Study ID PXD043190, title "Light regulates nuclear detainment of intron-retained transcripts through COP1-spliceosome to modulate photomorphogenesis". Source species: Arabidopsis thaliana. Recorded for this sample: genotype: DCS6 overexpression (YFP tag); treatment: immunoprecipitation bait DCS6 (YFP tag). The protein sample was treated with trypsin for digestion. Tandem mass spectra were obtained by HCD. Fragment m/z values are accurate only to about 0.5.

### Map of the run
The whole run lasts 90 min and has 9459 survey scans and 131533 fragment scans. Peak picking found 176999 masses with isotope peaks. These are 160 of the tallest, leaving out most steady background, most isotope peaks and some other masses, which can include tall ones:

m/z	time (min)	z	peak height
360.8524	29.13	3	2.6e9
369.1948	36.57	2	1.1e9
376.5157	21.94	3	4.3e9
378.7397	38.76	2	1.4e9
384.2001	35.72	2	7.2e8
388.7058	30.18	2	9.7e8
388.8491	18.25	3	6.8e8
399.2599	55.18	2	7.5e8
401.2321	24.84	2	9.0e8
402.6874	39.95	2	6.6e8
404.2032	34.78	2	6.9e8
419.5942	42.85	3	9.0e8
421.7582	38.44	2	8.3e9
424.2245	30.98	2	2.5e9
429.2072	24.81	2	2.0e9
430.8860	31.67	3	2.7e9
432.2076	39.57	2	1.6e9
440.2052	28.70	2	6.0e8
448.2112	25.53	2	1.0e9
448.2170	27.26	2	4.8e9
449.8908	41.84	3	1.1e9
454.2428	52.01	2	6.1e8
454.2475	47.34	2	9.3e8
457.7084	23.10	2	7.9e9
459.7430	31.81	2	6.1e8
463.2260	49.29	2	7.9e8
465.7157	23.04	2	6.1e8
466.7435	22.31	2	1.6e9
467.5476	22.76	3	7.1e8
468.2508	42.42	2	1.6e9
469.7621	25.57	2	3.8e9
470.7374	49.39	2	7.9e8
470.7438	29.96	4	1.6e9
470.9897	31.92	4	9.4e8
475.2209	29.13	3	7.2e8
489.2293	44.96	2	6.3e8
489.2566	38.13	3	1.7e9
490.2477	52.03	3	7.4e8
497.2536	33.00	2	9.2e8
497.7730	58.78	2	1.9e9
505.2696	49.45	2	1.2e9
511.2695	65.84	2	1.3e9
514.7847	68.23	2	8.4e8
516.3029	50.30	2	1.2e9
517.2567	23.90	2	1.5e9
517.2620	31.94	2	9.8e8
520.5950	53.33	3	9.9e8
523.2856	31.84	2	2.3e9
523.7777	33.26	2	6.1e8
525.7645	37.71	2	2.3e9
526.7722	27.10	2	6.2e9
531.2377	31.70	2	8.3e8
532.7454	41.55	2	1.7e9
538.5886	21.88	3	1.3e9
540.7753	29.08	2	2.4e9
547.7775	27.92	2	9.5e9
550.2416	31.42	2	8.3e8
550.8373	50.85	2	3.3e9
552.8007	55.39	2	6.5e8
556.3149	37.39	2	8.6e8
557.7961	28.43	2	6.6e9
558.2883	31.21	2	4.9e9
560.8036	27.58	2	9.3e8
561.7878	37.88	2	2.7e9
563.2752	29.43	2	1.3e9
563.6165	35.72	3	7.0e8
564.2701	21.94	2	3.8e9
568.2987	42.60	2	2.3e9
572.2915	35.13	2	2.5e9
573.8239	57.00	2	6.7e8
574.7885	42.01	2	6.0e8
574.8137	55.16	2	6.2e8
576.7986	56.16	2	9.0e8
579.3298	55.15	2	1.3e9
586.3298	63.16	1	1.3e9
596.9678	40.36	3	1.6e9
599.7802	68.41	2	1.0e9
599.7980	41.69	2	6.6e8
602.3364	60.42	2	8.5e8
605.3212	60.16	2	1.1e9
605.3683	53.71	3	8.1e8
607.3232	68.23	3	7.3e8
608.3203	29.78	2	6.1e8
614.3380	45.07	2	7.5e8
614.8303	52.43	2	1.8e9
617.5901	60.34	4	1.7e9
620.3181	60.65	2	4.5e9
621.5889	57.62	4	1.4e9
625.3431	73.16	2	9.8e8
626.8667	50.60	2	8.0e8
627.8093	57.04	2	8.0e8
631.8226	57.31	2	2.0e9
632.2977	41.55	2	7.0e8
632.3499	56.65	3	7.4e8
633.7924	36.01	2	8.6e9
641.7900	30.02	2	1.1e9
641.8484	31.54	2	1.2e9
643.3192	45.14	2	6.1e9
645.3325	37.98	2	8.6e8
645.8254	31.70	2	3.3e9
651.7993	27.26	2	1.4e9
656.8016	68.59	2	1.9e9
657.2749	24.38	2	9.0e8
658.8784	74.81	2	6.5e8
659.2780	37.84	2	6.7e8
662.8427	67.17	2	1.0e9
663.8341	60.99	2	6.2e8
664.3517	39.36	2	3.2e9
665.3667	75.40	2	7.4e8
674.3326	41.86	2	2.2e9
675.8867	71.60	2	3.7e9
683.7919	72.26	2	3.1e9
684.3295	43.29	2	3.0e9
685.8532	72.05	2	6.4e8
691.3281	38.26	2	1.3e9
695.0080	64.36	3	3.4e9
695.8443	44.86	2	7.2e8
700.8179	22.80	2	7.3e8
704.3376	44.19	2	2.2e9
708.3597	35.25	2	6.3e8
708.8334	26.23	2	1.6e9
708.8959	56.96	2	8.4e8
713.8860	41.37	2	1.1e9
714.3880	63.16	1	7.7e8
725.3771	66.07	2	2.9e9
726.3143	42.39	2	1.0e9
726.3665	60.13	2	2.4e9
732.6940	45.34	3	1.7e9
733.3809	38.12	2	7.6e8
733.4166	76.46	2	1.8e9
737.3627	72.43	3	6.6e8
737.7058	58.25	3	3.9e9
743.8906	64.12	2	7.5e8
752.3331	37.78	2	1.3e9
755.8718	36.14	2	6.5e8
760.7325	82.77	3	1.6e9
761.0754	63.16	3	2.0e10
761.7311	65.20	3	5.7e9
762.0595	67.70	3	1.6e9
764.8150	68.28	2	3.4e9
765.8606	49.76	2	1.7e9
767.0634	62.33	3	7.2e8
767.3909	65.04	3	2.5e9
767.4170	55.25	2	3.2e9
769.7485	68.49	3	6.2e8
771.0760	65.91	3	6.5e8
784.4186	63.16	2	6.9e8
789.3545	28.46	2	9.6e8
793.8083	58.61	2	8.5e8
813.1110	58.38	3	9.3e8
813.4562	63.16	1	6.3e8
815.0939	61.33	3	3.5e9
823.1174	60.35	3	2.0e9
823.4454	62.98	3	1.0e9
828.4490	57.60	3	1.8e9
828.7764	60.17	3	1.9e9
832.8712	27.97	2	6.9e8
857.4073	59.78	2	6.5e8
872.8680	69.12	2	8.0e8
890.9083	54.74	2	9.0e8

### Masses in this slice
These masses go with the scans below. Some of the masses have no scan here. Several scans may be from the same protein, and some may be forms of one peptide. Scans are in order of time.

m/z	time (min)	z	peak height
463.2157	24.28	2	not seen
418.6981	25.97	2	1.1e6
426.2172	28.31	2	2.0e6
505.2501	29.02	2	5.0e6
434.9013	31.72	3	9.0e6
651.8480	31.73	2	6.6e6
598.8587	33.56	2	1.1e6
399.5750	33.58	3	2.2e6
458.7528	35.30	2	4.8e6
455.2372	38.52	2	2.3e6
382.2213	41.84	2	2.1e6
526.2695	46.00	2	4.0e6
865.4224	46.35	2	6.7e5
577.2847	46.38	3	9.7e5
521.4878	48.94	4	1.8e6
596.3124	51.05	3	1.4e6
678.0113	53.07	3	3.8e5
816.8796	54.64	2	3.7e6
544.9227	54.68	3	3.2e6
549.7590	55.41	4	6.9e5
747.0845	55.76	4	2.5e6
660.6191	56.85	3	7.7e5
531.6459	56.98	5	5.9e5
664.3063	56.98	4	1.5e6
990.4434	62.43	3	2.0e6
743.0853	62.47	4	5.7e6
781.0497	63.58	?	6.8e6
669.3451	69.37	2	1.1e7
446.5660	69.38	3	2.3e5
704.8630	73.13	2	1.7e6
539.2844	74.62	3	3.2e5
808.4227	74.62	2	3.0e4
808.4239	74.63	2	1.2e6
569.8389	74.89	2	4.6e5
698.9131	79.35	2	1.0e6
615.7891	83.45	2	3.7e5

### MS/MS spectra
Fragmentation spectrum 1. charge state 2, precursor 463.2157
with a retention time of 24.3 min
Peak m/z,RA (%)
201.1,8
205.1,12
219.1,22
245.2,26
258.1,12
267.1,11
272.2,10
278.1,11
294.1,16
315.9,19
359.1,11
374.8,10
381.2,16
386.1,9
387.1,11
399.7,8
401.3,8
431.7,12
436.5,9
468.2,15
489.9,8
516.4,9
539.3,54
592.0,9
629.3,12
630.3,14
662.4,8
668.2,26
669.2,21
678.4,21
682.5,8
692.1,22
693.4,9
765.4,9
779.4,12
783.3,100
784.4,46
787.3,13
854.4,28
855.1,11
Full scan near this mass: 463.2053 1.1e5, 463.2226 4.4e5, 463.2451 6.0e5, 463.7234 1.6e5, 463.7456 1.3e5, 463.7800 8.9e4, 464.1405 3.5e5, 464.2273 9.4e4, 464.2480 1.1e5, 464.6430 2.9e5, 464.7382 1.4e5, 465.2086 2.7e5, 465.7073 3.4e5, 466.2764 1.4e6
Suggested sequence: AADEASSFK, secure, 99%
From: Armadillo repeat only 2 (ARO2, Q9FKW5)
Matched peaks: {"258.1": "b3", "294.1": "y2", "381.2": "y3", "387.1": "b4", "468.2": "y4", "539.3": "y5", "668.2": "y6", "779.4": "b8", "783.3": "y7", "784.4": "y7 13C", "854.4": "y8"}

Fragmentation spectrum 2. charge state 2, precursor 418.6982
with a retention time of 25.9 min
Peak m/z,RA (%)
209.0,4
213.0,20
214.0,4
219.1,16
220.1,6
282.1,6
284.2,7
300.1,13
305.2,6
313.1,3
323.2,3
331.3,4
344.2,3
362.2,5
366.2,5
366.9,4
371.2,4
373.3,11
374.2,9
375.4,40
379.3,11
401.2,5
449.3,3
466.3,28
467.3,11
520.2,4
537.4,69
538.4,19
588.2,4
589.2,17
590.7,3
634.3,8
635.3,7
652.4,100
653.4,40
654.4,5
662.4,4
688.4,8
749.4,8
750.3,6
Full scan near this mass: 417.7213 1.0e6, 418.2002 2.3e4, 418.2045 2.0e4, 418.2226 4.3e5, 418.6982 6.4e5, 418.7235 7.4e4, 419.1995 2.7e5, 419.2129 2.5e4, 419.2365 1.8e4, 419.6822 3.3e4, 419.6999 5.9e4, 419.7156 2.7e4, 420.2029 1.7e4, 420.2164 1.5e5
Suggested sequence: SPDASGFR, secure, 99%
From: Transmembrane protein (DUF2215) (NEMP_B, F4K567)
Matched peaks: {"282.1": "b3-H2O", "300.1": "b3", "305.2": "y2-NH3", "362.2": "y3-NH3", "371.2": "b4", "375.4": "y7^2", "379.3": "y3", "449.3": "y4-NH3", "466.3": "y4", "467.3": "y4 13C", "537.4": "y5", "538.4": "y5 13C", "634.3": "y6-H2O or a7", "652.4": "y6", "653.4": "y6 13C", "662.4": "b7", "749.4": "y7"}

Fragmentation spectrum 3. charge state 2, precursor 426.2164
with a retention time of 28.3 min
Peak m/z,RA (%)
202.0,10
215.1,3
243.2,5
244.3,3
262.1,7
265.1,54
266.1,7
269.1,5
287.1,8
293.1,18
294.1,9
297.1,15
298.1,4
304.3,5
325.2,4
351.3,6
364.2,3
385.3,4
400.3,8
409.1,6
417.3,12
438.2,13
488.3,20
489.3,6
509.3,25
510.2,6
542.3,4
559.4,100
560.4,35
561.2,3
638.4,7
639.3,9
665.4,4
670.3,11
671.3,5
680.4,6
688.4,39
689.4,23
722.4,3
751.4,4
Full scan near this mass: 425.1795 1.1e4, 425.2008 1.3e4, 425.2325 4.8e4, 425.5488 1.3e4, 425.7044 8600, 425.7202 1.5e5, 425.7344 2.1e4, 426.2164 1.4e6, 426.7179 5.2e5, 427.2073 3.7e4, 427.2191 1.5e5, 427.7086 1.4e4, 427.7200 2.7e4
Suggested sequence: YEAALER, secure, 99%
From: Protein FORGETTER 1 (FGT1, F4IF36)
Matched peaks: {"265.1": "a2", "287.1": "y2-NH3", "293.1": "b2", "304.3": "y2", "364.2": "b3", "400.3": "y3-NH3", "488.3": "y4", "489.3": "y4 13C", "542.3": "y5-NH3", "559.4": "y5", "560.4": "y5 13C", "670.3": "y6-H2O", "671.3": "y6-H2O 13C", "688.4": "y6", "689.4": "y6 13C"}

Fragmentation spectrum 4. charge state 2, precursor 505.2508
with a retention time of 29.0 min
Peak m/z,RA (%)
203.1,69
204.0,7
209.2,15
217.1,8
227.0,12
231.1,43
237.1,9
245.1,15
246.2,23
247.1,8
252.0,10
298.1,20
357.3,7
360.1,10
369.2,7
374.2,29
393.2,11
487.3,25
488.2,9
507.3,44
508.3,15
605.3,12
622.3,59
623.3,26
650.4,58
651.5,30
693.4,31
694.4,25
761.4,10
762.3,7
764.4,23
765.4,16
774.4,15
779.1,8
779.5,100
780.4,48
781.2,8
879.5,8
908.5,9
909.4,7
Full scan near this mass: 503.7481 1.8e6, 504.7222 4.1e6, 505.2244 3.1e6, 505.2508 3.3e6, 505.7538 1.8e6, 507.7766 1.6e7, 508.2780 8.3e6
Suggested sequence: TEEYIQAR, secure, 99%
From: Protein FORGETTER 1 (FGT1, F4IF36)
Matched peaks: {"203.1": "a2", "231.1": "b2", "246.2": "y2", "357.3": "y3-NH3", "360.1": "b3", "374.2": "y3", "487.3": "y4", "488.2": "y4 13C", "650.4": "y5", "651.5": "y5 13C", "761.4": "y6-H2O", "764.4": "b6", "779.5": "y6", "780.4": "y6 13C", "908.5": "y7"}

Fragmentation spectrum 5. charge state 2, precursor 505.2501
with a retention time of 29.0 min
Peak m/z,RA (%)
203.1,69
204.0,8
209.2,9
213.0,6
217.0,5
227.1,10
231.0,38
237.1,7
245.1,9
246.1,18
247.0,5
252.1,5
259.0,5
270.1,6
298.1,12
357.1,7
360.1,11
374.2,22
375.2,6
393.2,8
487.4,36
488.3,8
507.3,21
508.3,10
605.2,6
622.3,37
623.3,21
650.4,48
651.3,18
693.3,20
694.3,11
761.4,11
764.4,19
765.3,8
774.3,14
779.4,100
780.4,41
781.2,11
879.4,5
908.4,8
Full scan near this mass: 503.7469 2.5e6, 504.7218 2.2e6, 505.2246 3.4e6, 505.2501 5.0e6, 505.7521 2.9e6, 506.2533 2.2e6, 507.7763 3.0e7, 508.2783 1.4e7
The same precursor as scan 4 and at about the same time. Shared peaks include that scan's b3, b6, y2, y3, y4, y5, y6 and y7.
Suggested sequence: TEEYIQAR, secure, 99%
From: Protein FORGETTER 1 (FGT1, F4IF36)
Matched peaks: {"203.1": "a2", "213.0": "b2-H2O", "231.0": "b2", "246.1": "y2", "357.1": "y3-NH3", "360.1": "b3", "374.2": "y3", "375.2": "y3 13C", "487.4": "y4", "488.3": "y4 13C", "650.4": "y5", "651.3": "y5 13C", "761.4": "y6-H2O", "764.4": "b6", "765.3": "b6 13C", "779.4": "y6", "780.4": "y6 13C", "908.4": "y7"}

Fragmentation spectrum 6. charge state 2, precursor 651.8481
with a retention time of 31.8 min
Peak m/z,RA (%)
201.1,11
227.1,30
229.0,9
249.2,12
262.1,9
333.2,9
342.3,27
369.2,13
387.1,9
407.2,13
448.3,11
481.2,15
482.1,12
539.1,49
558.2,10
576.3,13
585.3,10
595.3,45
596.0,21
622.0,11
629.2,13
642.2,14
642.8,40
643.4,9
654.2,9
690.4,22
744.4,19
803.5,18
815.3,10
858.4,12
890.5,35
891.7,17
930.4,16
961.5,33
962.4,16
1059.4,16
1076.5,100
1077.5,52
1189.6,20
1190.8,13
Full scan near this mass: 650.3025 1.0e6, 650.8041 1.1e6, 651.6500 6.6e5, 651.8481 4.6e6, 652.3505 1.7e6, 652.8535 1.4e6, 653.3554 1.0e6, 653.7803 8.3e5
Suggested sequence: ILDASLNKDADK, secure, 99%
From: Annexin D4 (ANN4, Q9ZVJ6)
Matched peaks: {"227.1": "b2", "262.1": "y2", "333.2": "y3", "342.3": "b3", "448.3": "y4", "481.2": "y9^2", "539.1": "y10^2", "558.2": "y5-H2O", "576.3": "y5", "585.3": "a6", "595.3": "y11^2 or b6-H2O", "642.8": "precursor-H2O^2", "690.4": "y6", "803.5": "y7", "890.5": "y8", "891.7": "y8 13C", "961.5": "y9", "962.4": "y9 13C", "1076.5": "y10", "1077.5": "y10 13C", "1189.6": "y11", "1190.8": "y11 13C"}

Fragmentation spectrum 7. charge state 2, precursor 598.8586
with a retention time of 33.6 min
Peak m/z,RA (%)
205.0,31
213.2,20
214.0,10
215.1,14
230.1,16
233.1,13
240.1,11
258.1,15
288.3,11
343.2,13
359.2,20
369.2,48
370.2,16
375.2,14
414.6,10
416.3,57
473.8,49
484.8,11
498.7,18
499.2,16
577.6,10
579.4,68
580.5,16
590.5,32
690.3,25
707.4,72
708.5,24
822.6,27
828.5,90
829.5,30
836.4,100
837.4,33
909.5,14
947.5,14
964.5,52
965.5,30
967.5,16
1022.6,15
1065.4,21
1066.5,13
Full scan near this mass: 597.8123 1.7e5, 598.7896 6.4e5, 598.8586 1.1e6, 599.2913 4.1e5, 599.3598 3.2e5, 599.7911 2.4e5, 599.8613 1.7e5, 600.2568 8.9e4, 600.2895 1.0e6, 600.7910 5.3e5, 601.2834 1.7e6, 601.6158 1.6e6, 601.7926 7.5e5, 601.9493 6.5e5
Suggested sequence: IVRPAVGESIR, secure, 98%
From: Protein FORGETTER 1 (FGT1, F4IF36)
Matched peaks: {"213.2": "b2", "288.3": "y2", "369.2": "b3", "370.2": "b3 13C", "375.2": "y3", "822.6": "b8", "828.5": "y8", "829.5": "y8 13C", "909.5": "b9", "967.5": "y9-NH3", "1022.6": "b10"}

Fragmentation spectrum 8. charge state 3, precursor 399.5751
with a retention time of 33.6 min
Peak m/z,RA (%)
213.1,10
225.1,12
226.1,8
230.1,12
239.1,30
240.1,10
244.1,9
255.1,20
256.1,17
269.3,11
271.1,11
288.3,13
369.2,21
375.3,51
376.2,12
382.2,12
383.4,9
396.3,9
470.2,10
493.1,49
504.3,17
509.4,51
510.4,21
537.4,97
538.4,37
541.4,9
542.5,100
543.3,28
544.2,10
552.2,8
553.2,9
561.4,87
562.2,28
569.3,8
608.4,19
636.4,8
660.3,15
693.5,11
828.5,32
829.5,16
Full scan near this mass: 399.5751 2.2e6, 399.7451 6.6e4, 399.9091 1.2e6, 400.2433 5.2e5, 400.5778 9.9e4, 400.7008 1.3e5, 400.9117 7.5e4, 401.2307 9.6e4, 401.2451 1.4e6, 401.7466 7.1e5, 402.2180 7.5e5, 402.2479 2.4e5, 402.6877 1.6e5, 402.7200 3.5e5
The same neutral mass as scan 7, at another charge and at about the same time. Shared peaks include that scan's b3, y2, y3 and y8.
Suggested sequence: IVRPAVGESIR, secure, 99%
From: Protein FORGETTER 1 (FGT1, F4IF36)
Matched peaks: {"269.3": "b5^2", "288.3": "y2", "369.2": "b3", "375.3": "y3", "376.2": "y3 13C", "493.1": "y9^2", "504.3": "y4", "537.4": "b5", "538.4": "b5 13C", "542.5": "y10^2", "561.4": "y5", "562.2": "y5 13C", "636.4": "b6", "660.3": "y6", "693.5": "b7", "828.5": "y8", "829.5": "y8 13C"}

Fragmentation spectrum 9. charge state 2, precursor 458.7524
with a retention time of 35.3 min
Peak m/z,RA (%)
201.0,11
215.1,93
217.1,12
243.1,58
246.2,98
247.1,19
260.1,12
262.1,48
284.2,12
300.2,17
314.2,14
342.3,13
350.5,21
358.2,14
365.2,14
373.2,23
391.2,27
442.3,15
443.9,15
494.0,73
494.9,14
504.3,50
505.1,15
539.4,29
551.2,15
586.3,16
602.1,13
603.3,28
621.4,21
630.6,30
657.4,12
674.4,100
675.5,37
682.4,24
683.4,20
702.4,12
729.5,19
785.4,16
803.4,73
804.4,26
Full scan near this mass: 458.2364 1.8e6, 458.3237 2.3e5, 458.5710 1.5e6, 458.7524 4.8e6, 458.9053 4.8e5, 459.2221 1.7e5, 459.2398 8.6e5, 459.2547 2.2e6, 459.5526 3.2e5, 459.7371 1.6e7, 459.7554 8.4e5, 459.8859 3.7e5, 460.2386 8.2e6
Suggested sequence: IEAVLEDK, secure, 99%
From: Inosine-5'-monophosphate dehydrogenase 2 (At1g16350, Q9SA34)
Matched peaks: {"215.1": "a2", "243.1": "b2", "262.1": "y2", "314.2": "b3", "373.2": "y3-H2O", "391.2": "y3", "504.3": "y4", "505.1": "y4 13C", "586.3": "y5-NH3", "603.3": "y5", "674.4": "y6", "675.5": "y6 13C", "785.4": "y7-H2O", "803.4": "y7", "804.4": "y7 13C"}

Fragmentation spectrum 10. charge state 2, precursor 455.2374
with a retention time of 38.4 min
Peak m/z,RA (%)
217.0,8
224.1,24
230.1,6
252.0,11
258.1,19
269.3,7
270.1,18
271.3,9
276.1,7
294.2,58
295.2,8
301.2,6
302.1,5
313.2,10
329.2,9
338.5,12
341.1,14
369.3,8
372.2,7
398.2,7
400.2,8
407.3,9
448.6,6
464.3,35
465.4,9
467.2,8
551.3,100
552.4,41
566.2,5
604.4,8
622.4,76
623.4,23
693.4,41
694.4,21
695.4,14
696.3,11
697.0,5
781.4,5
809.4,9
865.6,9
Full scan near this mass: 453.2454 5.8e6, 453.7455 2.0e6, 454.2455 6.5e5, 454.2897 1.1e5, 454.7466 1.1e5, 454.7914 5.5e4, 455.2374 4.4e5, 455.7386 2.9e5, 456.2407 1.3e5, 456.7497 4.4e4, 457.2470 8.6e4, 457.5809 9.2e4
Suggested sequence: ESAASGLFK, secure, 99%
From: Protein FORGETTER 1 (FGT1, F4IF36)
Matched peaks: {"217.0": "b2", "270.1": "b3-H2O", "294.2": "y2", "341.1": "b4-H2O", "407.3": "y3", "464.3": "y4", "465.4": "y4 13C", "551.3": "y5", "552.4": "y5 13C", "604.4": "y6-H2O", "622.4": "y6", "623.4": "y6 13C", "693.4": "y7", "694.4": "y7 13C"}

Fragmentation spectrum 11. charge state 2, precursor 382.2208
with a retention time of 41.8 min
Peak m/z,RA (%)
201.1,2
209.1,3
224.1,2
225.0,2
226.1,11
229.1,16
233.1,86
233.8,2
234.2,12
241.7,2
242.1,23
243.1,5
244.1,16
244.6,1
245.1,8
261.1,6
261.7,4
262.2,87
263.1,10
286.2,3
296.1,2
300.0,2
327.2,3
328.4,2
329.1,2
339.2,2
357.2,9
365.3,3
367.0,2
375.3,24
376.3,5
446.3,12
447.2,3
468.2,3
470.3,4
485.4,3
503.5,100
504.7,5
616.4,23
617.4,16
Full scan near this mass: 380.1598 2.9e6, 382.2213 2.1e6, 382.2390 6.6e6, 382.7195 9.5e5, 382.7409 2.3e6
Suggested sequence: FLGALDK, secure, 99%
From: Protein FORGETTER 1 (FGT1, F4IF36)
Matched peaks: {"233.1": "a2", "244.1": "y2-H2O or b2-NH3", "261.1": "b2", "262.2": "y2", "357.2": "y3-H2O", "375.3": "y3", "376.3": "y3 13C", "446.3": "y4", "447.2": "y4 13C", "503.5": "y5", "616.4": "y6"}

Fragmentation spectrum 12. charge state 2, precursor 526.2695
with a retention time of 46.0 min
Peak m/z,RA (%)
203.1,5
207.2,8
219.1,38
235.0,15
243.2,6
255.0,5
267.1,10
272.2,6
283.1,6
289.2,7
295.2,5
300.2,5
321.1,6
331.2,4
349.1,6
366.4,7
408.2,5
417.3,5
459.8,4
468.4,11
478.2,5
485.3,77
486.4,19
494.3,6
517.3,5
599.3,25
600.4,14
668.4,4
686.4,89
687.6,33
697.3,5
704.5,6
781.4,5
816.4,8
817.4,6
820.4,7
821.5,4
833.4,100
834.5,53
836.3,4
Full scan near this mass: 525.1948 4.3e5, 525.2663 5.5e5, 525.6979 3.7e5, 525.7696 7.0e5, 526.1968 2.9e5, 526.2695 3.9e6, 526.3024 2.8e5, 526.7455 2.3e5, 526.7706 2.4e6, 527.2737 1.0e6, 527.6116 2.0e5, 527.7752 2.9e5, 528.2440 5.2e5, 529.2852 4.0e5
Suggested sequence: AFFSNPVNR, secure, 99%
From: Zinc knuckle (CCHC-type) family protein (At5g20220, A0A1P8BB42)
Matched peaks: {"219.1": "b2", "243.2": "y4^2", "272.2": "y2-NH3", "289.2": "y2", "300.2": "y5^2", "417.3": "y7^2", "468.4": "y4-NH3", "485.3": "y4", "486.4": "y4 13C", "517.3": "precursor-H2O^2", "599.3": "y5", "668.4": "y6-H2O", "686.4": "y6", "816.4": "y7-NH3", "833.4": "y7", "834.5": "y7 13C"}

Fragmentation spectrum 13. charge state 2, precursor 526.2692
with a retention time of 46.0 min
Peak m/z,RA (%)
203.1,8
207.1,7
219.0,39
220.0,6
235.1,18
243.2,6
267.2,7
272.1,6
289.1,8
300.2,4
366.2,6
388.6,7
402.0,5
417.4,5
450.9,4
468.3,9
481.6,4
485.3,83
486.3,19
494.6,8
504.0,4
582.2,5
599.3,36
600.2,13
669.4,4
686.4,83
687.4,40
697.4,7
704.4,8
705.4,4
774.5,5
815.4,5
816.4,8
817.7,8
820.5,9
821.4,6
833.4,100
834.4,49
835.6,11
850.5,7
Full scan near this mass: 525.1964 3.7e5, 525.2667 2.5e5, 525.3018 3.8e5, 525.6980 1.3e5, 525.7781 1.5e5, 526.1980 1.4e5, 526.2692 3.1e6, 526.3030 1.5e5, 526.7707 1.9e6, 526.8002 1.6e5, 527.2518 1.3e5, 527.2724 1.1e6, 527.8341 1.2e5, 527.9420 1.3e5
Same precursor as scan 12 and at about the same time. Recurring here: scan 12's y2, y4, y4^2, y5, y5^2, y6, y7 and y7^2.
Suggested sequence: AFFSNPVNR, secure, 99%
From: Zinc knuckle (CCHC-type) family protein (At5g20220, A0A1P8BB42)
Matched peaks: {"219.0": "b2", "243.2": "y4^2", "272.1": "y2-NH3", "289.1": "y2", "300.2": "y5^2", "366.2": "b3", "417.4": "y7^2", "468.3": "y4-NH3", "485.3": "y4", "486.3": "y4 13C", "599.3": "y5", "600.2": "y5 13C", "669.4": "y6-NH3", "686.4": "y6", "687.4": "y6 13C", "815.4": "y7-H2O", "816.4": "y7-NH3", "833.4": "y7", "834.4": "y7 13C"}

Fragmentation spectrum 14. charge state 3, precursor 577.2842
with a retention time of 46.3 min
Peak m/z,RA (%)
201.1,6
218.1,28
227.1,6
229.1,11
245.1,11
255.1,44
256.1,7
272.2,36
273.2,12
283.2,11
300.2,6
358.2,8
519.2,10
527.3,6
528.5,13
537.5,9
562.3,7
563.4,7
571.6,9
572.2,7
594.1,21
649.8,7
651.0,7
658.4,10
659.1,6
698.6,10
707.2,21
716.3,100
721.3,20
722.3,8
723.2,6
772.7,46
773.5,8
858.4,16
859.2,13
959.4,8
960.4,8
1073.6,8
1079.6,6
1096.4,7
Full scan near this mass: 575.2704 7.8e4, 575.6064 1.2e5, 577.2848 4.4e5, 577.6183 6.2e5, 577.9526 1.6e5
Suggested sequence: WLDELNTHSDTTVAK, secure, 99%
From: Ras-related protein RABA5c (RABA5C, P28187)
Matched peaks: {"201.1": "y2-NH3", "218.1": "y2", "272.2": "a2", "519.2": "y5", "528.5": "y10-H2O^2", "537.5": "y10^2", "571.6": "precursor-H2O^3", "594.1": "y11^2", "658.4": "y12^2", "698.6": "b12-H2O^2 or b12-NH3^2", "716.3": "y13^2", "721.3": "y7", "722.3": "y7 13C", "772.7": "y14^2", "858.4": "y8", "959.4": "y9", "1073.6": "y10", "1096.4": "b9"}

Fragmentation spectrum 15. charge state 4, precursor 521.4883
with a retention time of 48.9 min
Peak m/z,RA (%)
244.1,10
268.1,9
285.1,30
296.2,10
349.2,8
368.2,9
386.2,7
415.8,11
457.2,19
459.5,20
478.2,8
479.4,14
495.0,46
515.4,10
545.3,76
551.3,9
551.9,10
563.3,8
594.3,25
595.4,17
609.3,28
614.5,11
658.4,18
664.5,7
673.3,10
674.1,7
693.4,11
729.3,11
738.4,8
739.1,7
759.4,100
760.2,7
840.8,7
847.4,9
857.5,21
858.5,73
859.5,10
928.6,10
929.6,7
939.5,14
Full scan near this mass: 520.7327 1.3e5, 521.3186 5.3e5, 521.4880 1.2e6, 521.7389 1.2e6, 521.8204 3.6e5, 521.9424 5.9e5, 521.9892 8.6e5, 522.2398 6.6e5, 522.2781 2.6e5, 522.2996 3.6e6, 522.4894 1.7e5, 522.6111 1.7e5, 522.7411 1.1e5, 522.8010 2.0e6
Suggested sequence: FDQSMEEDIASHVHGPQR, secure, 99%
From: Annexin D4 (ANN4, Q9ZVJ6)
Matched peaks: {"285.1": "y2-H2O", "368.2": "y10^3", "415.8": "y7^2", "457.2": "y4", "459.5": "y8^2", "478.2": "b4", "495.0": "y9^2", "551.3": "y10^2", "594.3": "y5", "664.5": "y12-H2O^2", "673.3": "y12^2", "693.4": "y6", "738.4": "b6", "847.4": "y15^2"}

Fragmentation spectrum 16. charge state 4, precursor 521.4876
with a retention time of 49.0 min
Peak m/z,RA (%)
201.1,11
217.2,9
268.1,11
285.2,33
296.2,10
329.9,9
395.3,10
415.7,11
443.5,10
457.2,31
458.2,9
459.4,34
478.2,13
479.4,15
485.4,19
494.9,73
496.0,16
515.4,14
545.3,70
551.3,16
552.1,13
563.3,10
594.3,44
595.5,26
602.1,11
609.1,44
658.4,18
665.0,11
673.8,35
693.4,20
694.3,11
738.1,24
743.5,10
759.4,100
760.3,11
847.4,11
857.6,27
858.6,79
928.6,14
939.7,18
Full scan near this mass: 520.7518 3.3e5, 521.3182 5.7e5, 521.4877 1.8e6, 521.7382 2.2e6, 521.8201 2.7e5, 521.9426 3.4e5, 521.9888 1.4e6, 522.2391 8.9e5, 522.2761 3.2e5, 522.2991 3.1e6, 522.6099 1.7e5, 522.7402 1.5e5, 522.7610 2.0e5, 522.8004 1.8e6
Same precursor as scan 15 and at about the same time. Shared peaks include that scan's y5, y6, y7^2, y8^2, y9^2, y10^2, y12^2 and y15^2.
Suggested sequence: FDQSMEEDIASHVHGPQR, secure, 99%
From: Annexin D4 (ANN4, Q9ZVJ6)
Matched peaks: {"285.2": "y2-H2O", "415.7": "y7^2", "457.2": "y4", "458.2": "y4 13C", "459.4": "y8^2", "478.2": "b4", "494.9": "y9^2", "551.3": "y10^2", "594.3": "y5", "609.1": "b5 or y11^2", "673.8": "y12^2", "693.4": "y6", "694.3": "y6 13C", "738.1": "y13^2", "847.4": "y15^2"}

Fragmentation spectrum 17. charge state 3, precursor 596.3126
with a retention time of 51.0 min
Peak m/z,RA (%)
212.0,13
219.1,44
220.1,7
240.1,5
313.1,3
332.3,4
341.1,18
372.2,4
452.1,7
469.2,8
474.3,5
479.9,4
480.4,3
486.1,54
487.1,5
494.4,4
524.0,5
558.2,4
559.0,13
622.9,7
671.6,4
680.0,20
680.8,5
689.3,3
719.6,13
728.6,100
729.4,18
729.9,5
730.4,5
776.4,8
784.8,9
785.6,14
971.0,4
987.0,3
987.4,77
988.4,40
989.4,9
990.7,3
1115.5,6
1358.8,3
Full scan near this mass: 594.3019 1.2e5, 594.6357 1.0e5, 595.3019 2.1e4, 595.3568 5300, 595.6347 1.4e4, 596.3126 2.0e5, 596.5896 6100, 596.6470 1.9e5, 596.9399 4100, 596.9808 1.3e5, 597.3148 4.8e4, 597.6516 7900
Suggested sequence: AFLPNEKPNSSQLWR, secure, 99%
From: Protein FORGETTER 1 (FGT1, F4IF36)
Matched peaks: {"219.1": "b2", "332.3": "b3", "474.3": "y3", "486.1": "y12^3", "494.4": "y8^2", "558.2": "y9^2", "622.9": "y10^2", "680.0": "y11^2", "689.3": "y5", "719.6": "y12-H2O^2", "728.6": "y12^2", "776.4": "y6", "784.8": "y13^2", "987.4": "y8", "988.4": "y8 13C", "1115.5": "y9", "1358.8": "y11"}

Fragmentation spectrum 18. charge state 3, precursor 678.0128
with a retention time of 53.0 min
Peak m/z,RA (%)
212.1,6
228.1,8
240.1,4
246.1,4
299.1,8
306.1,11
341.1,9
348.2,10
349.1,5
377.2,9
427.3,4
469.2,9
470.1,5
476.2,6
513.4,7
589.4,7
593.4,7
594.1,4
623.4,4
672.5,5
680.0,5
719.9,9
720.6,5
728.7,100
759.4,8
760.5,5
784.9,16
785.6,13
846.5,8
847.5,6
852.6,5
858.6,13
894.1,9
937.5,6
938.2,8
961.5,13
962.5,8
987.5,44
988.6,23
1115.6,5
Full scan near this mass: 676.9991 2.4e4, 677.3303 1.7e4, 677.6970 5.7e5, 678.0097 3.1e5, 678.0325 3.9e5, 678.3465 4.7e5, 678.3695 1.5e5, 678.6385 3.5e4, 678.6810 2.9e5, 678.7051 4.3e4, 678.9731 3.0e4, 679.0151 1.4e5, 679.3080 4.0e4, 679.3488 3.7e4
Compared with scan 17, this peptide measures about 245.10 Da heavier. The peaks in common include that scan's y8, y9, y11^2, y12^2 and y13^2.
Suggested sequence: SASAFLPNEKPNSSQLWR, secure, 99%
From: Protein FORGETTER 1 (FGT1, F4IF36)
Matched peaks: {"228.1": "b3-H2O", "246.1": "b3", "299.1": "b4-H2O", "680.0": "y11^2", "728.7": "y12^2", "759.4": "y6-NH3", "784.9": "y13^2", "858.6": "y14^2", "894.1": "y15^2", "937.5": "y16^2", "987.5": "y8", "988.6": "y8 13C", "1115.6": "y9"}

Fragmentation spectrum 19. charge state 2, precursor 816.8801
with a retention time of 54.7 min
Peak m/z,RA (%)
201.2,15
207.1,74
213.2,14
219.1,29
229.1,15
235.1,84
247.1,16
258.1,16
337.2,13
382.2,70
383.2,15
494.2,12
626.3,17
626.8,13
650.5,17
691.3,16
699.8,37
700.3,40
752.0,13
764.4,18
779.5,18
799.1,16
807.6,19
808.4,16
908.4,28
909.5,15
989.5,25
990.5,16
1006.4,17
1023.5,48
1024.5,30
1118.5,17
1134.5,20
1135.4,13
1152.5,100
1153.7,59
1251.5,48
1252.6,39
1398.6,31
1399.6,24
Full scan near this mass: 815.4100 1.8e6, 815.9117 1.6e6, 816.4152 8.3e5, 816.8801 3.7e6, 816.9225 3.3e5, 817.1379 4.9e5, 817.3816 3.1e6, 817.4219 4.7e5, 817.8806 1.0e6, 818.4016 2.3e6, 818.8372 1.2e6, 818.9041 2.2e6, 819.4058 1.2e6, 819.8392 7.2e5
Suggested sequence: SFFVEDEERAFEK, secure, 99%
From: Annexin D4 (ANN4, Q9ZVJ6)
Matched peaks: {"207.1": "a2", "235.1": "b2", "258.1": "y2-H2O", "382.2": "b3", "383.2": "b3 13C", "494.2": "y4", "626.3": "y10^2", "650.5": "y5", "700.3": "y11^2", "764.4": "y12-H2O^2", "779.5": "y6", "807.6": "precursor-H2O^2", "908.4": "y7", "909.5": "y7 13C", "1006.4": "y8-NH3", "1023.5": "y8", "1024.5": "y8 13C", "1134.5": "y9-H2O", "1152.5": "y9", "1153.7": "y9 13C", "1251.5": "y10", "1252.6": "y10 13C", "1398.6": "y11", "1399.6": "y11 13C"}

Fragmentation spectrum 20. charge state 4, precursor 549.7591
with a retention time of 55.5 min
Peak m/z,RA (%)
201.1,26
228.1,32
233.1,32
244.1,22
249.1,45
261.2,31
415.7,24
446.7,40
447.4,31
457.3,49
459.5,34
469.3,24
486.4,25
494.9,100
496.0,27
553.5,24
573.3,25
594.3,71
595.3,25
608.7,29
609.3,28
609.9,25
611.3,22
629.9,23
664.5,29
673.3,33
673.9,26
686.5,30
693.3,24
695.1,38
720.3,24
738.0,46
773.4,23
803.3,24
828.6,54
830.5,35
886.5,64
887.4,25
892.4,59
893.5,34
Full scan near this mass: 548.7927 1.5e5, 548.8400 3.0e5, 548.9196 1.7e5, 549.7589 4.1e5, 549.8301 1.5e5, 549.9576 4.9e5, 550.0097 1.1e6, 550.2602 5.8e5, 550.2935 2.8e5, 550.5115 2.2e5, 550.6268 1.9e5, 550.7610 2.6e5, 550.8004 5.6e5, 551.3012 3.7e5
Relative to scan 15, this peptide measures about 113.08 Da heavier. Recurring here: scan 15's y4, y5, y6, y7^2, y8^2, y9^2 and y12^2.
Suggested sequence: LFDQSMEEDIASHVHGPQR, secure, 99%
From: Annexin D4 (ANN4, Q9ZVJ6)
Matched peaks: {"233.1": "a2", "261.2": "b2", "415.7": "y7^2", "457.3": "y4", "459.5": "y8^2", "494.9": "y9^2", "573.3": "b5-H2O", "594.3": "y5", "595.3": "y5 13C", "608.7": "y11^2", "664.5": "y12-H2O^2", "673.3": "y12^2", "693.3": "y6", "695.1": "y18^3", "738.0": "y13^2", "803.3": "y14^2", "830.5": "y7"}

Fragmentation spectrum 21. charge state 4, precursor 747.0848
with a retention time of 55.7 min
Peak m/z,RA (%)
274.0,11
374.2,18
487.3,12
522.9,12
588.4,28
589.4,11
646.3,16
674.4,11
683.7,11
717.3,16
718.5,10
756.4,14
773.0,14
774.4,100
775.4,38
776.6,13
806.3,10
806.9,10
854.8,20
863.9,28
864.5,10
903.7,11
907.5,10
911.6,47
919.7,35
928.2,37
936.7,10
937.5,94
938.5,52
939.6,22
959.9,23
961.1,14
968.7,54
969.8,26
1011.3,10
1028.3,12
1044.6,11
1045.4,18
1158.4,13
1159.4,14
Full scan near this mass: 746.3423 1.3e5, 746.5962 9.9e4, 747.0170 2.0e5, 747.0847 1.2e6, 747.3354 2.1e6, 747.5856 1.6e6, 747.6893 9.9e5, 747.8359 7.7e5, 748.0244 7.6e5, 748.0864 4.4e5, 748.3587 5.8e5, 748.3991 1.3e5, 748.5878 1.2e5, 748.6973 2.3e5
Suggested sequence: ADHSDEM(+15.99)NEIKEEYNNLYGETLAQR, secure, 99%
From: Annexin D4 (ANN4, Q9ZVJ6)
Matched peaks: {"374.2": "y3", "487.3": "y4", "588.4": "y5", "589.4": "y5 13C", "683.7": "b17^3", "717.3": "y6", "756.4": "y7-H2O", "773.0": "b13^2", "774.4": "y7", "775.4": "y7 13C", "854.8": "b14^2", "911.6": "b15^2", "937.5": "y8", "938.5": "y8 13C", "968.7": "b16^2", "1028.3": "b9-NH3", "1045.4": "b9", "1158.4": "b10"}

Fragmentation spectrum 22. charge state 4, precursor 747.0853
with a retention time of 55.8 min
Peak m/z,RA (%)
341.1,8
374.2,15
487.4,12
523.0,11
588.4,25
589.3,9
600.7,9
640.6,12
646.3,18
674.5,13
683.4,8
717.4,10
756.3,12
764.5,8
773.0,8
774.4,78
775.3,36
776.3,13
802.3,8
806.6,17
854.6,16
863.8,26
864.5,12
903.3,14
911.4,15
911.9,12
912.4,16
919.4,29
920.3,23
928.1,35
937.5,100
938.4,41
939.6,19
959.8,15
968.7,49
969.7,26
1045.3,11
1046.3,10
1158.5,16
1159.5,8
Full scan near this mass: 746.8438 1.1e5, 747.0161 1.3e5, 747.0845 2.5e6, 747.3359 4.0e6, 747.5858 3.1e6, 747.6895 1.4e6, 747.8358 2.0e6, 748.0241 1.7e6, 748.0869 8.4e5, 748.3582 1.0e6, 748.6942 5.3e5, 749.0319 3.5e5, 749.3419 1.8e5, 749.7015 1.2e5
The same precursor as scan 21 and at about the same time. Shared peaks include that scan's b15^2, b16^2, y3, y4, y5, y6, y7 and y8.
Suggested sequence: ADHSDEM(+15.99)NEIKEEYNNLYGETLAQR, secure, 99%
From: Annexin D4 (ANN4, Q9ZVJ6)
Matched peaks: {"374.2": "y3", "487.4": "y4", "588.4": "y5", "589.3": "y5 13C", "646.3": "b16^3", "717.4": "y6", "773.0": "b13^2", "774.4": "y7", "775.3": "y7 13C", "802.3": "b7", "854.6": "b14^2", "911.4": "b15^2", "937.5": "y8", "938.4": "y8 13C", "968.7": "b16^2", "1045.3": "b9", "1158.5": "b10", "1159.5": "b10 13C"}

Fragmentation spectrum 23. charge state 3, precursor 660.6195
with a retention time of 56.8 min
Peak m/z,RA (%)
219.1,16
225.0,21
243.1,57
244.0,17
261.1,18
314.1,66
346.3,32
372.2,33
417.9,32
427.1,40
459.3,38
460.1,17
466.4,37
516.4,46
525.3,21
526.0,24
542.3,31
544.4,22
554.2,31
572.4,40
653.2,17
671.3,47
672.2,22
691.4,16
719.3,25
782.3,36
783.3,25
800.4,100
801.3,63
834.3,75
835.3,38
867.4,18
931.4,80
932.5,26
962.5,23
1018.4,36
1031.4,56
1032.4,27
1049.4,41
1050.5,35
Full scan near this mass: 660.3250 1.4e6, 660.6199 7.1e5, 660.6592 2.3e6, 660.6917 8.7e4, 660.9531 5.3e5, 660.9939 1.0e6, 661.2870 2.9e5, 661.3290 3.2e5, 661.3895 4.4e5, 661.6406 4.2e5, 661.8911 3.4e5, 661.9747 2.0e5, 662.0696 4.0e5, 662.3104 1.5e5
Suggested sequence: AYHSLFDQSMEEDIASH, secure, 99%
From: Annexin D4 (ANN4, Q9ZVJ6)
Matched peaks: {"225.0": "y2-H2O", "243.1": "y2", "314.1": "y3", "372.2": "b3", "417.9": "b7^2", "459.3": "b4", "466.4": "y8^2", "516.4": "b9-H2O^2", "525.3": "b9^2", "542.3": "y5", "572.4": "b5", "653.2": "y6-H2O", "671.3": "y6", "672.2": "y6 13C", "691.4": "a6", "719.3": "b6", "800.4": "y7", "801.3": "y7 13C", "834.3": "b7", "835.3": "b7 13C", "931.4": "y8", "932.5": "y8 13C", "962.5": "b8", "1018.4": "y9", "1049.4": "b9"}

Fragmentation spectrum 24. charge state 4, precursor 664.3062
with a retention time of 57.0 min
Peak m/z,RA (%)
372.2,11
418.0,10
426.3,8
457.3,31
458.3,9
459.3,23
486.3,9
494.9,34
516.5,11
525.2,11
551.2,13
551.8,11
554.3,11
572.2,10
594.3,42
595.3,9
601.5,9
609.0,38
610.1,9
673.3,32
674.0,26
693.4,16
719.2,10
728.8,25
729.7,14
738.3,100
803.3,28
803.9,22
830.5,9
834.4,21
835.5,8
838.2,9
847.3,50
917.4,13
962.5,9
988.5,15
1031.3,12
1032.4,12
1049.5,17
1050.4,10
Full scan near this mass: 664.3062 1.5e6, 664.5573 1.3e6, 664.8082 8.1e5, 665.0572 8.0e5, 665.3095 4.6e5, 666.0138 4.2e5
Against scan 20, this peptide measures about 458.19 Da heavier. Recurring here: scan 20's y5, y6, y7, y9^2, y11^2, y12^2, y13^2 and y14^2.
Suggested sequence: AYHSLFDQSMEEDIASHVHGPQR, secure, 99%
From: Annexin D4 (ANN4, Q9ZVJ6)
Matched peaks: {"372.2": "b3", "418.0": "b7^2", "457.3": "y4", "458.3": "y4 13C", "459.3": "y8^2 or b4", "494.9": "y9^2", "525.2": "b9^2", "554.3": "b5-H2O", "572.2": "b5", "594.3": "y5", "595.3": "y5 13C", "609.0": "y11^2", "673.3": "y12^2", "693.4": "y6", "738.3": "y13^2", "803.3": "y14^2", "830.5": "y7", "834.4": "b7", "835.5": "b7 13C", "847.3": "y15^2", "917.4": "y8", "962.5": "b8", "988.5": "y9", "1049.5": "b9", "1050.4": "b9 13C"}

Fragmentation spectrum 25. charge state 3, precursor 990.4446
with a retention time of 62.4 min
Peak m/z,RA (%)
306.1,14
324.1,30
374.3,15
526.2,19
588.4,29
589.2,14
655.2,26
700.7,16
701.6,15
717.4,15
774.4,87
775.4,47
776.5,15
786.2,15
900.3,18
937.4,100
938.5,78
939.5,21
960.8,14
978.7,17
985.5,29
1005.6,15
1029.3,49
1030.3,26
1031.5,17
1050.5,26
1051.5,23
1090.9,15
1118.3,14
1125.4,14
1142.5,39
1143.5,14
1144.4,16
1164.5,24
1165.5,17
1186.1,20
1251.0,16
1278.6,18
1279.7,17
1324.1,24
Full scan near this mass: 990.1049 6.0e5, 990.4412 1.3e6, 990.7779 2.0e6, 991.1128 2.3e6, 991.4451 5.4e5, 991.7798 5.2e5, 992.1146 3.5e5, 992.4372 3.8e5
Against scan 21, the neutral mass is about 16.00 Da lighter. The peaks in common include that scan's y3, y5, y6, y7 and y8. Moved by the same mass: scan 21's b9 to 1029.3, b10 to 1142.5.
Suggested sequence: ADHSDEMNEIKEEYNNLYGETLAQR, secure, 99%
From: Annexin D4 (ANN4, Q9ZVJ6)
Matched peaks: {"306.1": "b3-H2O", "324.1": "b3", "374.3": "y3", "526.2": "b5", "588.4": "y5", "589.2": "y5 13C", "655.2": "b6", "700.7": "b12^2", "717.4": "y6", "774.4": "y7", "775.4": "y7 13C", "786.2": "b7", "900.3": "b8", "937.4": "y8", "960.8": "b16^2 or y24-H2O^3", "1029.3": "b9", "1030.3": "b9 13C", "1050.5": "y9", "1125.4": "b10-NH3", "1142.5": "b10", "1143.5": "b10 13C", "1164.5": "y10", "1165.5": "y10 13C", "1278.6": "y11", "1279.7": "y11 13C", "1324.1": "y22^2"}

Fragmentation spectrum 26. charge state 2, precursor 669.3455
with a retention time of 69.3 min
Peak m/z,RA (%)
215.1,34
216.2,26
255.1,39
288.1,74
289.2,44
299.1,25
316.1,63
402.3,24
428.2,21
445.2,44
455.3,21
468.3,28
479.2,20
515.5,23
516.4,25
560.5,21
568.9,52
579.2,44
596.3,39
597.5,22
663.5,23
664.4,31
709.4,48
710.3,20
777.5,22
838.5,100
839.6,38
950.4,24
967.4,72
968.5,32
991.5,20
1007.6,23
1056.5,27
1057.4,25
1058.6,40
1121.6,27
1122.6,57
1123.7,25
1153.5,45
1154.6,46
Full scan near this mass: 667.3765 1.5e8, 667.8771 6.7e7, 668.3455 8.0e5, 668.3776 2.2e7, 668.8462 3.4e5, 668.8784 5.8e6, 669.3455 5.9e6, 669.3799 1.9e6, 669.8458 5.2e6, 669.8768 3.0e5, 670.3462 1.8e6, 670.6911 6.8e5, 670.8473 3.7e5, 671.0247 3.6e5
Suggested sequence: AIWEELQNVVH, secure, 99%
From: Protein BOLA4, chloroplastic/mitochondrial (BOLA4, Q9LF68)
Matched peaks: {"255.1": "y2", "299.1": "y5^2", "468.3": "y4", "596.3": "y5", "709.4": "y6", "710.3": "y6 13C", "838.5": "y7", "839.6": "y7 13C", "950.4": "y8-NH3", "967.4": "y8", "968.5": "y8 13C", "1153.5": "y9"}

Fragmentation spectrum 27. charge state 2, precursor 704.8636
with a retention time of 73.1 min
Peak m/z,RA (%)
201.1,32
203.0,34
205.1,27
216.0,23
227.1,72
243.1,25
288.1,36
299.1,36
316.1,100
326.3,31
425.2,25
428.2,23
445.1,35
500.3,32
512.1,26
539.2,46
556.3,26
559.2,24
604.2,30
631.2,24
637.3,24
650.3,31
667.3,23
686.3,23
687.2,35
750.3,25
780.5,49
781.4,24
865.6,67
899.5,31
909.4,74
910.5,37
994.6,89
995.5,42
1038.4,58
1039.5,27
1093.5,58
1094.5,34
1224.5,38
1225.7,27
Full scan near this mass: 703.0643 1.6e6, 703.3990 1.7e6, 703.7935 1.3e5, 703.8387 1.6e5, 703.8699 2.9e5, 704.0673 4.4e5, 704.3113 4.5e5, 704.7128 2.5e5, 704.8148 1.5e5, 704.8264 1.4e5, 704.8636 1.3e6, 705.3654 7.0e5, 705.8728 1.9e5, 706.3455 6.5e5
Against scan 26, the neutral mass is about 71.04 Da heavier. Shifted by that mass: scan 26's y2 to 326.3 (y3 here), y4 to 539.2 (y5 here), y5 to 667.3 (y6 here), y6 to 780.5 (y7 here), y7 to 909.4 (y8 here).
Suggested sequence: AIWEELQNVVHA, secure, 99%
From: Protein BOLA4, chloroplastic/mitochondrial (BOLA4, Q9LF68)
Matched peaks: {"227.1": "y2", "326.3": "y3", "425.2": "y4", "500.3": "b4", "539.2": "y5", "667.3": "y6", "780.5": "y7", "781.4": "y7 13C", "909.4": "y8", "910.5": "y8 13C", "1038.4": "y9", "1039.5": "y9 13C", "1224.5": "y10", "1225.7": "y10 13C"}

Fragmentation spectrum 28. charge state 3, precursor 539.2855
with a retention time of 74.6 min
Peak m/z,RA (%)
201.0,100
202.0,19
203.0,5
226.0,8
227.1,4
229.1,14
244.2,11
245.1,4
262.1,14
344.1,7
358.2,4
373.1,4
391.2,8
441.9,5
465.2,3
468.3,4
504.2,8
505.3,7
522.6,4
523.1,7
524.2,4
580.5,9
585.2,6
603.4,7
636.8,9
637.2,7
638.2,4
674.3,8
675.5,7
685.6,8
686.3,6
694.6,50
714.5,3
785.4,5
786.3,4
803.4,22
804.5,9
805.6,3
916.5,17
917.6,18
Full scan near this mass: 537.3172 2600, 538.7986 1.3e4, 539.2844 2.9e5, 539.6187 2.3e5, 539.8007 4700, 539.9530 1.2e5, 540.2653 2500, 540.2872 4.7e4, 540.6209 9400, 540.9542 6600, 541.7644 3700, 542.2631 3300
Relative to scan 9, the neutral mass is about 699.34 Da heavier. Recurring here: that scan's y2, y3, y4, y5, y6 and y7.
Suggested sequence: DIDLDKIEAVLEDK, secure, 99%
From: Inosine-5'-monophosphate dehydrogenase 2 (At1g16350, Q9SA34)
Matched peaks: {"201.0": "a2", "229.1": "b2", "244.2": "y2-H2O", "262.1": "y2", "344.1": "b3", "373.1": "y3-H2O", "391.2": "y3", "504.2": "y4", "580.5": "y10^2", "585.2": "y5-H2O", "603.4": "y5", "636.8": "y11^2", "674.3": "y6", "694.6": "y12^2", "803.4": "y7", "804.5": "y7 13C", "916.5": "y8"}

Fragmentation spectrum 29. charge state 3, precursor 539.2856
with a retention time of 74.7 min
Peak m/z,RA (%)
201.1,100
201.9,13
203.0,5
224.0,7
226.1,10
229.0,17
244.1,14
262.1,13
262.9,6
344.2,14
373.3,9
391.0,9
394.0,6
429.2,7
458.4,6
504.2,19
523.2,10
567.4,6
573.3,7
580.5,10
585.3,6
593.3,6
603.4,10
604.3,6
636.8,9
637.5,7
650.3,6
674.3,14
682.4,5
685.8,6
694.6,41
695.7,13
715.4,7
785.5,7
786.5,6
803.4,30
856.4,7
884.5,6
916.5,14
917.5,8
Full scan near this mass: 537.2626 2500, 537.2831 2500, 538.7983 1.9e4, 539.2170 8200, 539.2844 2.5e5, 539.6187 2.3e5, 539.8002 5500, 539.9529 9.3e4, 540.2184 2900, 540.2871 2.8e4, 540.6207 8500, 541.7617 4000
Same precursor as scan 28 and at about the same time. Shared peaks include that scan's y4, y5, y6, y7, y8, y10^2, y11^2 and y12^2.
Suggested sequence: DIDLDKIEAVLEDK, secure, 99%
From: Inosine-5'-monophosphate dehydrogenase 2 (At1g16350, Q9SA34)
Matched peaks: {"201.1": "a2", "229.0": "b2", "244.1": "y2-H2O", "262.1": "y2", "344.2": "b3", "373.3": "y3-H2O", "391.0": "y3", "429.2": "a4", "504.2": "y4", "523.2": "y9^2", "580.5": "y10^2", "585.3": "y5-H2O", "603.4": "y5", "636.8": "y11^2", "674.3": "y6", "682.4": "b6-H2O", "694.6": "y12^2", "803.4": "y7", "916.5": "y8", "917.5": "y8 13C"}

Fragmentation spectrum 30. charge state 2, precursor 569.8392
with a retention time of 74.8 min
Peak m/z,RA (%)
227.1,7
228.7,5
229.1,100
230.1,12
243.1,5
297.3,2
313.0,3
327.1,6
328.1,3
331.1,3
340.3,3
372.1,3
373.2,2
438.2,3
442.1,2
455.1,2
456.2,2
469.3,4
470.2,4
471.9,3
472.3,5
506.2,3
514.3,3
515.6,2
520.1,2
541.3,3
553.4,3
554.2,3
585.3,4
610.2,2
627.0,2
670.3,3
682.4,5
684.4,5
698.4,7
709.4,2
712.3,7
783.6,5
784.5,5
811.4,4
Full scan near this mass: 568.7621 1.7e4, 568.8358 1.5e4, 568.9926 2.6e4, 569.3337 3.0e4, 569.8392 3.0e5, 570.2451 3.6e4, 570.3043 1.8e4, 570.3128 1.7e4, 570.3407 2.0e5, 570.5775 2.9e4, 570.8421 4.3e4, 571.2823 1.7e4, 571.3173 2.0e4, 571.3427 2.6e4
Suggested sequence: LIIEEGGVVPL, secure, 99%
From: Armadillo repeat only 2 (ARO2, Q9FKW5)
Matched peaks: {"227.1": "b2", "229.1": "y2", "340.3": "b3", "469.3": "b4", "541.3": "y6", "670.3": "y7", "684.4": "a7", "712.3": "b7", "811.4": "b8"}

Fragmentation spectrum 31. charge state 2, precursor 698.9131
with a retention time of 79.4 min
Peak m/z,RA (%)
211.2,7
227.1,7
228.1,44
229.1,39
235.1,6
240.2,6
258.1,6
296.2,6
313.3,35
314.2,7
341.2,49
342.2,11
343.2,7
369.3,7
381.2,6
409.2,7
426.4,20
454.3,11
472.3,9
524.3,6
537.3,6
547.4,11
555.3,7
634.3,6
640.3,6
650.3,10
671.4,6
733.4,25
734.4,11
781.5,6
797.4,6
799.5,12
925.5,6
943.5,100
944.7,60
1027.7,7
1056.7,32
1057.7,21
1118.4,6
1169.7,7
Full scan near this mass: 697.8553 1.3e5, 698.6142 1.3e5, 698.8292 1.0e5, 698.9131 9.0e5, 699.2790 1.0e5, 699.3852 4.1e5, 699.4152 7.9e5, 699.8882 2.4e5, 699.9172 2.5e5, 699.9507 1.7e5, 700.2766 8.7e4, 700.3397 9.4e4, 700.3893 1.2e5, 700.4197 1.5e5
Suggested sequence: GGLILPIWGTIEK, probable, 90%
From: Protein FORGETTER 1 (FGT1, F4IF36)
Matched peaks: {"211.2": "b3-NH3", "228.1": "b3", "258.1": "y2-H2O", "313.3": "a4", "341.2": "b4", "426.4": "a5", "454.3": "b5", "472.3": "y4-H2O or y8^2", "547.4": "y5", "733.4": "y6", "734.4": "y6 13C", "925.5": "y8-H2O", "943.5": "y8", "944.7": "y8 13C", "1056.7": "y9", "1057.7": "y9 13C", "1169.7": "y10"}

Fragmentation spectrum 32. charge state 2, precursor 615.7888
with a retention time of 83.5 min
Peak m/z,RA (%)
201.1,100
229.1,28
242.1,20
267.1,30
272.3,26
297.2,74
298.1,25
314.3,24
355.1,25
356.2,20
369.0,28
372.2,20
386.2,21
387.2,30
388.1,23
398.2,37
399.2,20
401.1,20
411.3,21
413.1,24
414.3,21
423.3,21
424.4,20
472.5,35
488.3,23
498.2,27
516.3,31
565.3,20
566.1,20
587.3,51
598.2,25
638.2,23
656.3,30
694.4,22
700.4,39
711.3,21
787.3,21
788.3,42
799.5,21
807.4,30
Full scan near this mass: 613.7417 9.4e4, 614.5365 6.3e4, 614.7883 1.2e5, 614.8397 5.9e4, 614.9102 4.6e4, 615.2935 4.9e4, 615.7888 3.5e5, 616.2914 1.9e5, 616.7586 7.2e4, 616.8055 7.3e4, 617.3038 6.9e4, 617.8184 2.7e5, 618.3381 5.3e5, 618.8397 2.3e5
Suggested sequence: SLAESEGLFFM, secure, 98%
From: Ras-related protein RABA5c (RABA5C, P28187)
Matched peaks: {"201.1": "b2", "272.3": "b3", "297.2": "y2", "401.1": "b4", "488.3": "b5", "656.3": "b7-H2O", "787.3": "b8"}

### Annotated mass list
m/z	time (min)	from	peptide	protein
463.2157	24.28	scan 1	AADEASSFK	ARO2
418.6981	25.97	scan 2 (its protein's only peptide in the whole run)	SPDASGFR	Transmembrane protein (DUF2215) (F4K567) (rests on one peptide)
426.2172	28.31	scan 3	YEAALER	FGT1
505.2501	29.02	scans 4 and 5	TEEYIQAR	FGT1
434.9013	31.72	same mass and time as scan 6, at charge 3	ILDASLNKDADK	ANN4
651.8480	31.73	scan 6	ILDASLNKDADK	ANN4
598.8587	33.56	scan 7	IVRPAVGESIR	FGT1
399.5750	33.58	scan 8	IVRPAVGESIR	FGT1
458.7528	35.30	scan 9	IEAVLEDK	At1g16350
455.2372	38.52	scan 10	ESAASGLFK	FGT1
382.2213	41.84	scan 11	FLGALDK	FGT1
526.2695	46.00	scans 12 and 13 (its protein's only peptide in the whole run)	AFFSNPVNR	Zinc knuckle (CCHC-type) family protein (A0A1P8BB42) (rests on one peptide)
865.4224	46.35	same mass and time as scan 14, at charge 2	WLDELNTHSDTTVAK	RABA5C
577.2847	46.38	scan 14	WLDELNTHSDTTVAK	RABA5C
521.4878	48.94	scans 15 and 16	FDQSMEEDIASHVHGPQR	ANN4
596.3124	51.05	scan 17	AFLPNEKPNSSQLWR	FGT1
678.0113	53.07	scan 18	SASAFLPNEKPNSSQLWR	FGT1
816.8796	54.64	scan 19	SFFVEDEERAFEK	ANN4
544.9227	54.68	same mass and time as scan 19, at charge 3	SFFVEDEERAFEK	ANN4
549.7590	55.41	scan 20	LFDQSMEEDIASHVHGPQR	ANN4
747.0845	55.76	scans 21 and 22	ADHSDEM(+15.99)NEIKEEYNNLYGETLAQR	ANN4
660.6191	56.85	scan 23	AYHSLFDQSMEEDIASH	ANN4
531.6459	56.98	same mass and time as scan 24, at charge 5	AYHSLFDQSMEEDIASHVHGPQR	ANN4
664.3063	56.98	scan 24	AYHSLFDQSMEEDIASHVHGPQR	ANN4
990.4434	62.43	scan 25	ADHSDEMNEIKEEYNNLYGETLAQR	ANN4
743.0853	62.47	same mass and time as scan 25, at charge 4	ADHSDEMNEIKEEYNNLYGETLAQR	ANN4
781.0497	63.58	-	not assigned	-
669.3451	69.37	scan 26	AIWEELQNVVH	BOLA4
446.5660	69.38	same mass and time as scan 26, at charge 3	AIWEELQNVVH	BOLA4
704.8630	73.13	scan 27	AIWEELQNVVHA	BOLA4
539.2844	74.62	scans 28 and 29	DIDLDKIEAVLEDK	At1g16350
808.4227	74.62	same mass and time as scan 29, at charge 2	DIDLDKIEAVLEDK	At1g16350
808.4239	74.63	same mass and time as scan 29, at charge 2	DIDLDKIEAVLEDK	At1g16350
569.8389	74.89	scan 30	LIIEEGGVVPL	ARO2
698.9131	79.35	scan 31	GGLILPIWGTIEK	FGT1
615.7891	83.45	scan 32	SLAESEGLFFM	RABA5C

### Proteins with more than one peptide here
- Scans 1 and 30: 2 peptides of Armadillo repeat only 2 (ARO2, Q9FKW5). These scans cover residues 22-30 and 184-194 of its 651 residues.
- Scans 3, 4, 5, 7, 8, 10, 11, 17, 18 and 31: 8 peptides of Protein FORGETTER 1 (FGT1, F4IF36). These scans cover residues 460-466, 528-545, 742-749, 760-766, 1152-1171 and 1231-1243 of its 1295 residues.
- Scans 6, 15, 16, 19, 20, 21, 22, 23, 24 and 25: 7 peptides of Annexin D4 (ANN4, Q9ZVJ6). These scans cover residues 48-60, 127-149, 249-260 and 274-298 of its 319 residues.
- Scans 9, 28 and 29: 2 peptides of Inosine-5'-monophosphate dehydrogenase 2 (At1g16350, Q9SA34). These scans cover residues 179-192 of its 502 residues.
- Scans 14 and 32: 2 peptides of Ras-related protein RABA5c (RABA5C, P28187). These scans cover residues 106-120 and 142-152 of its 214 residues.
- Scans 26 and 27: 2 peptides of Protein BOLA4, chloroplastic/mitochondrial (BOLA4, Q9LF68). These scans cover residues 154-165 of its 177 residues.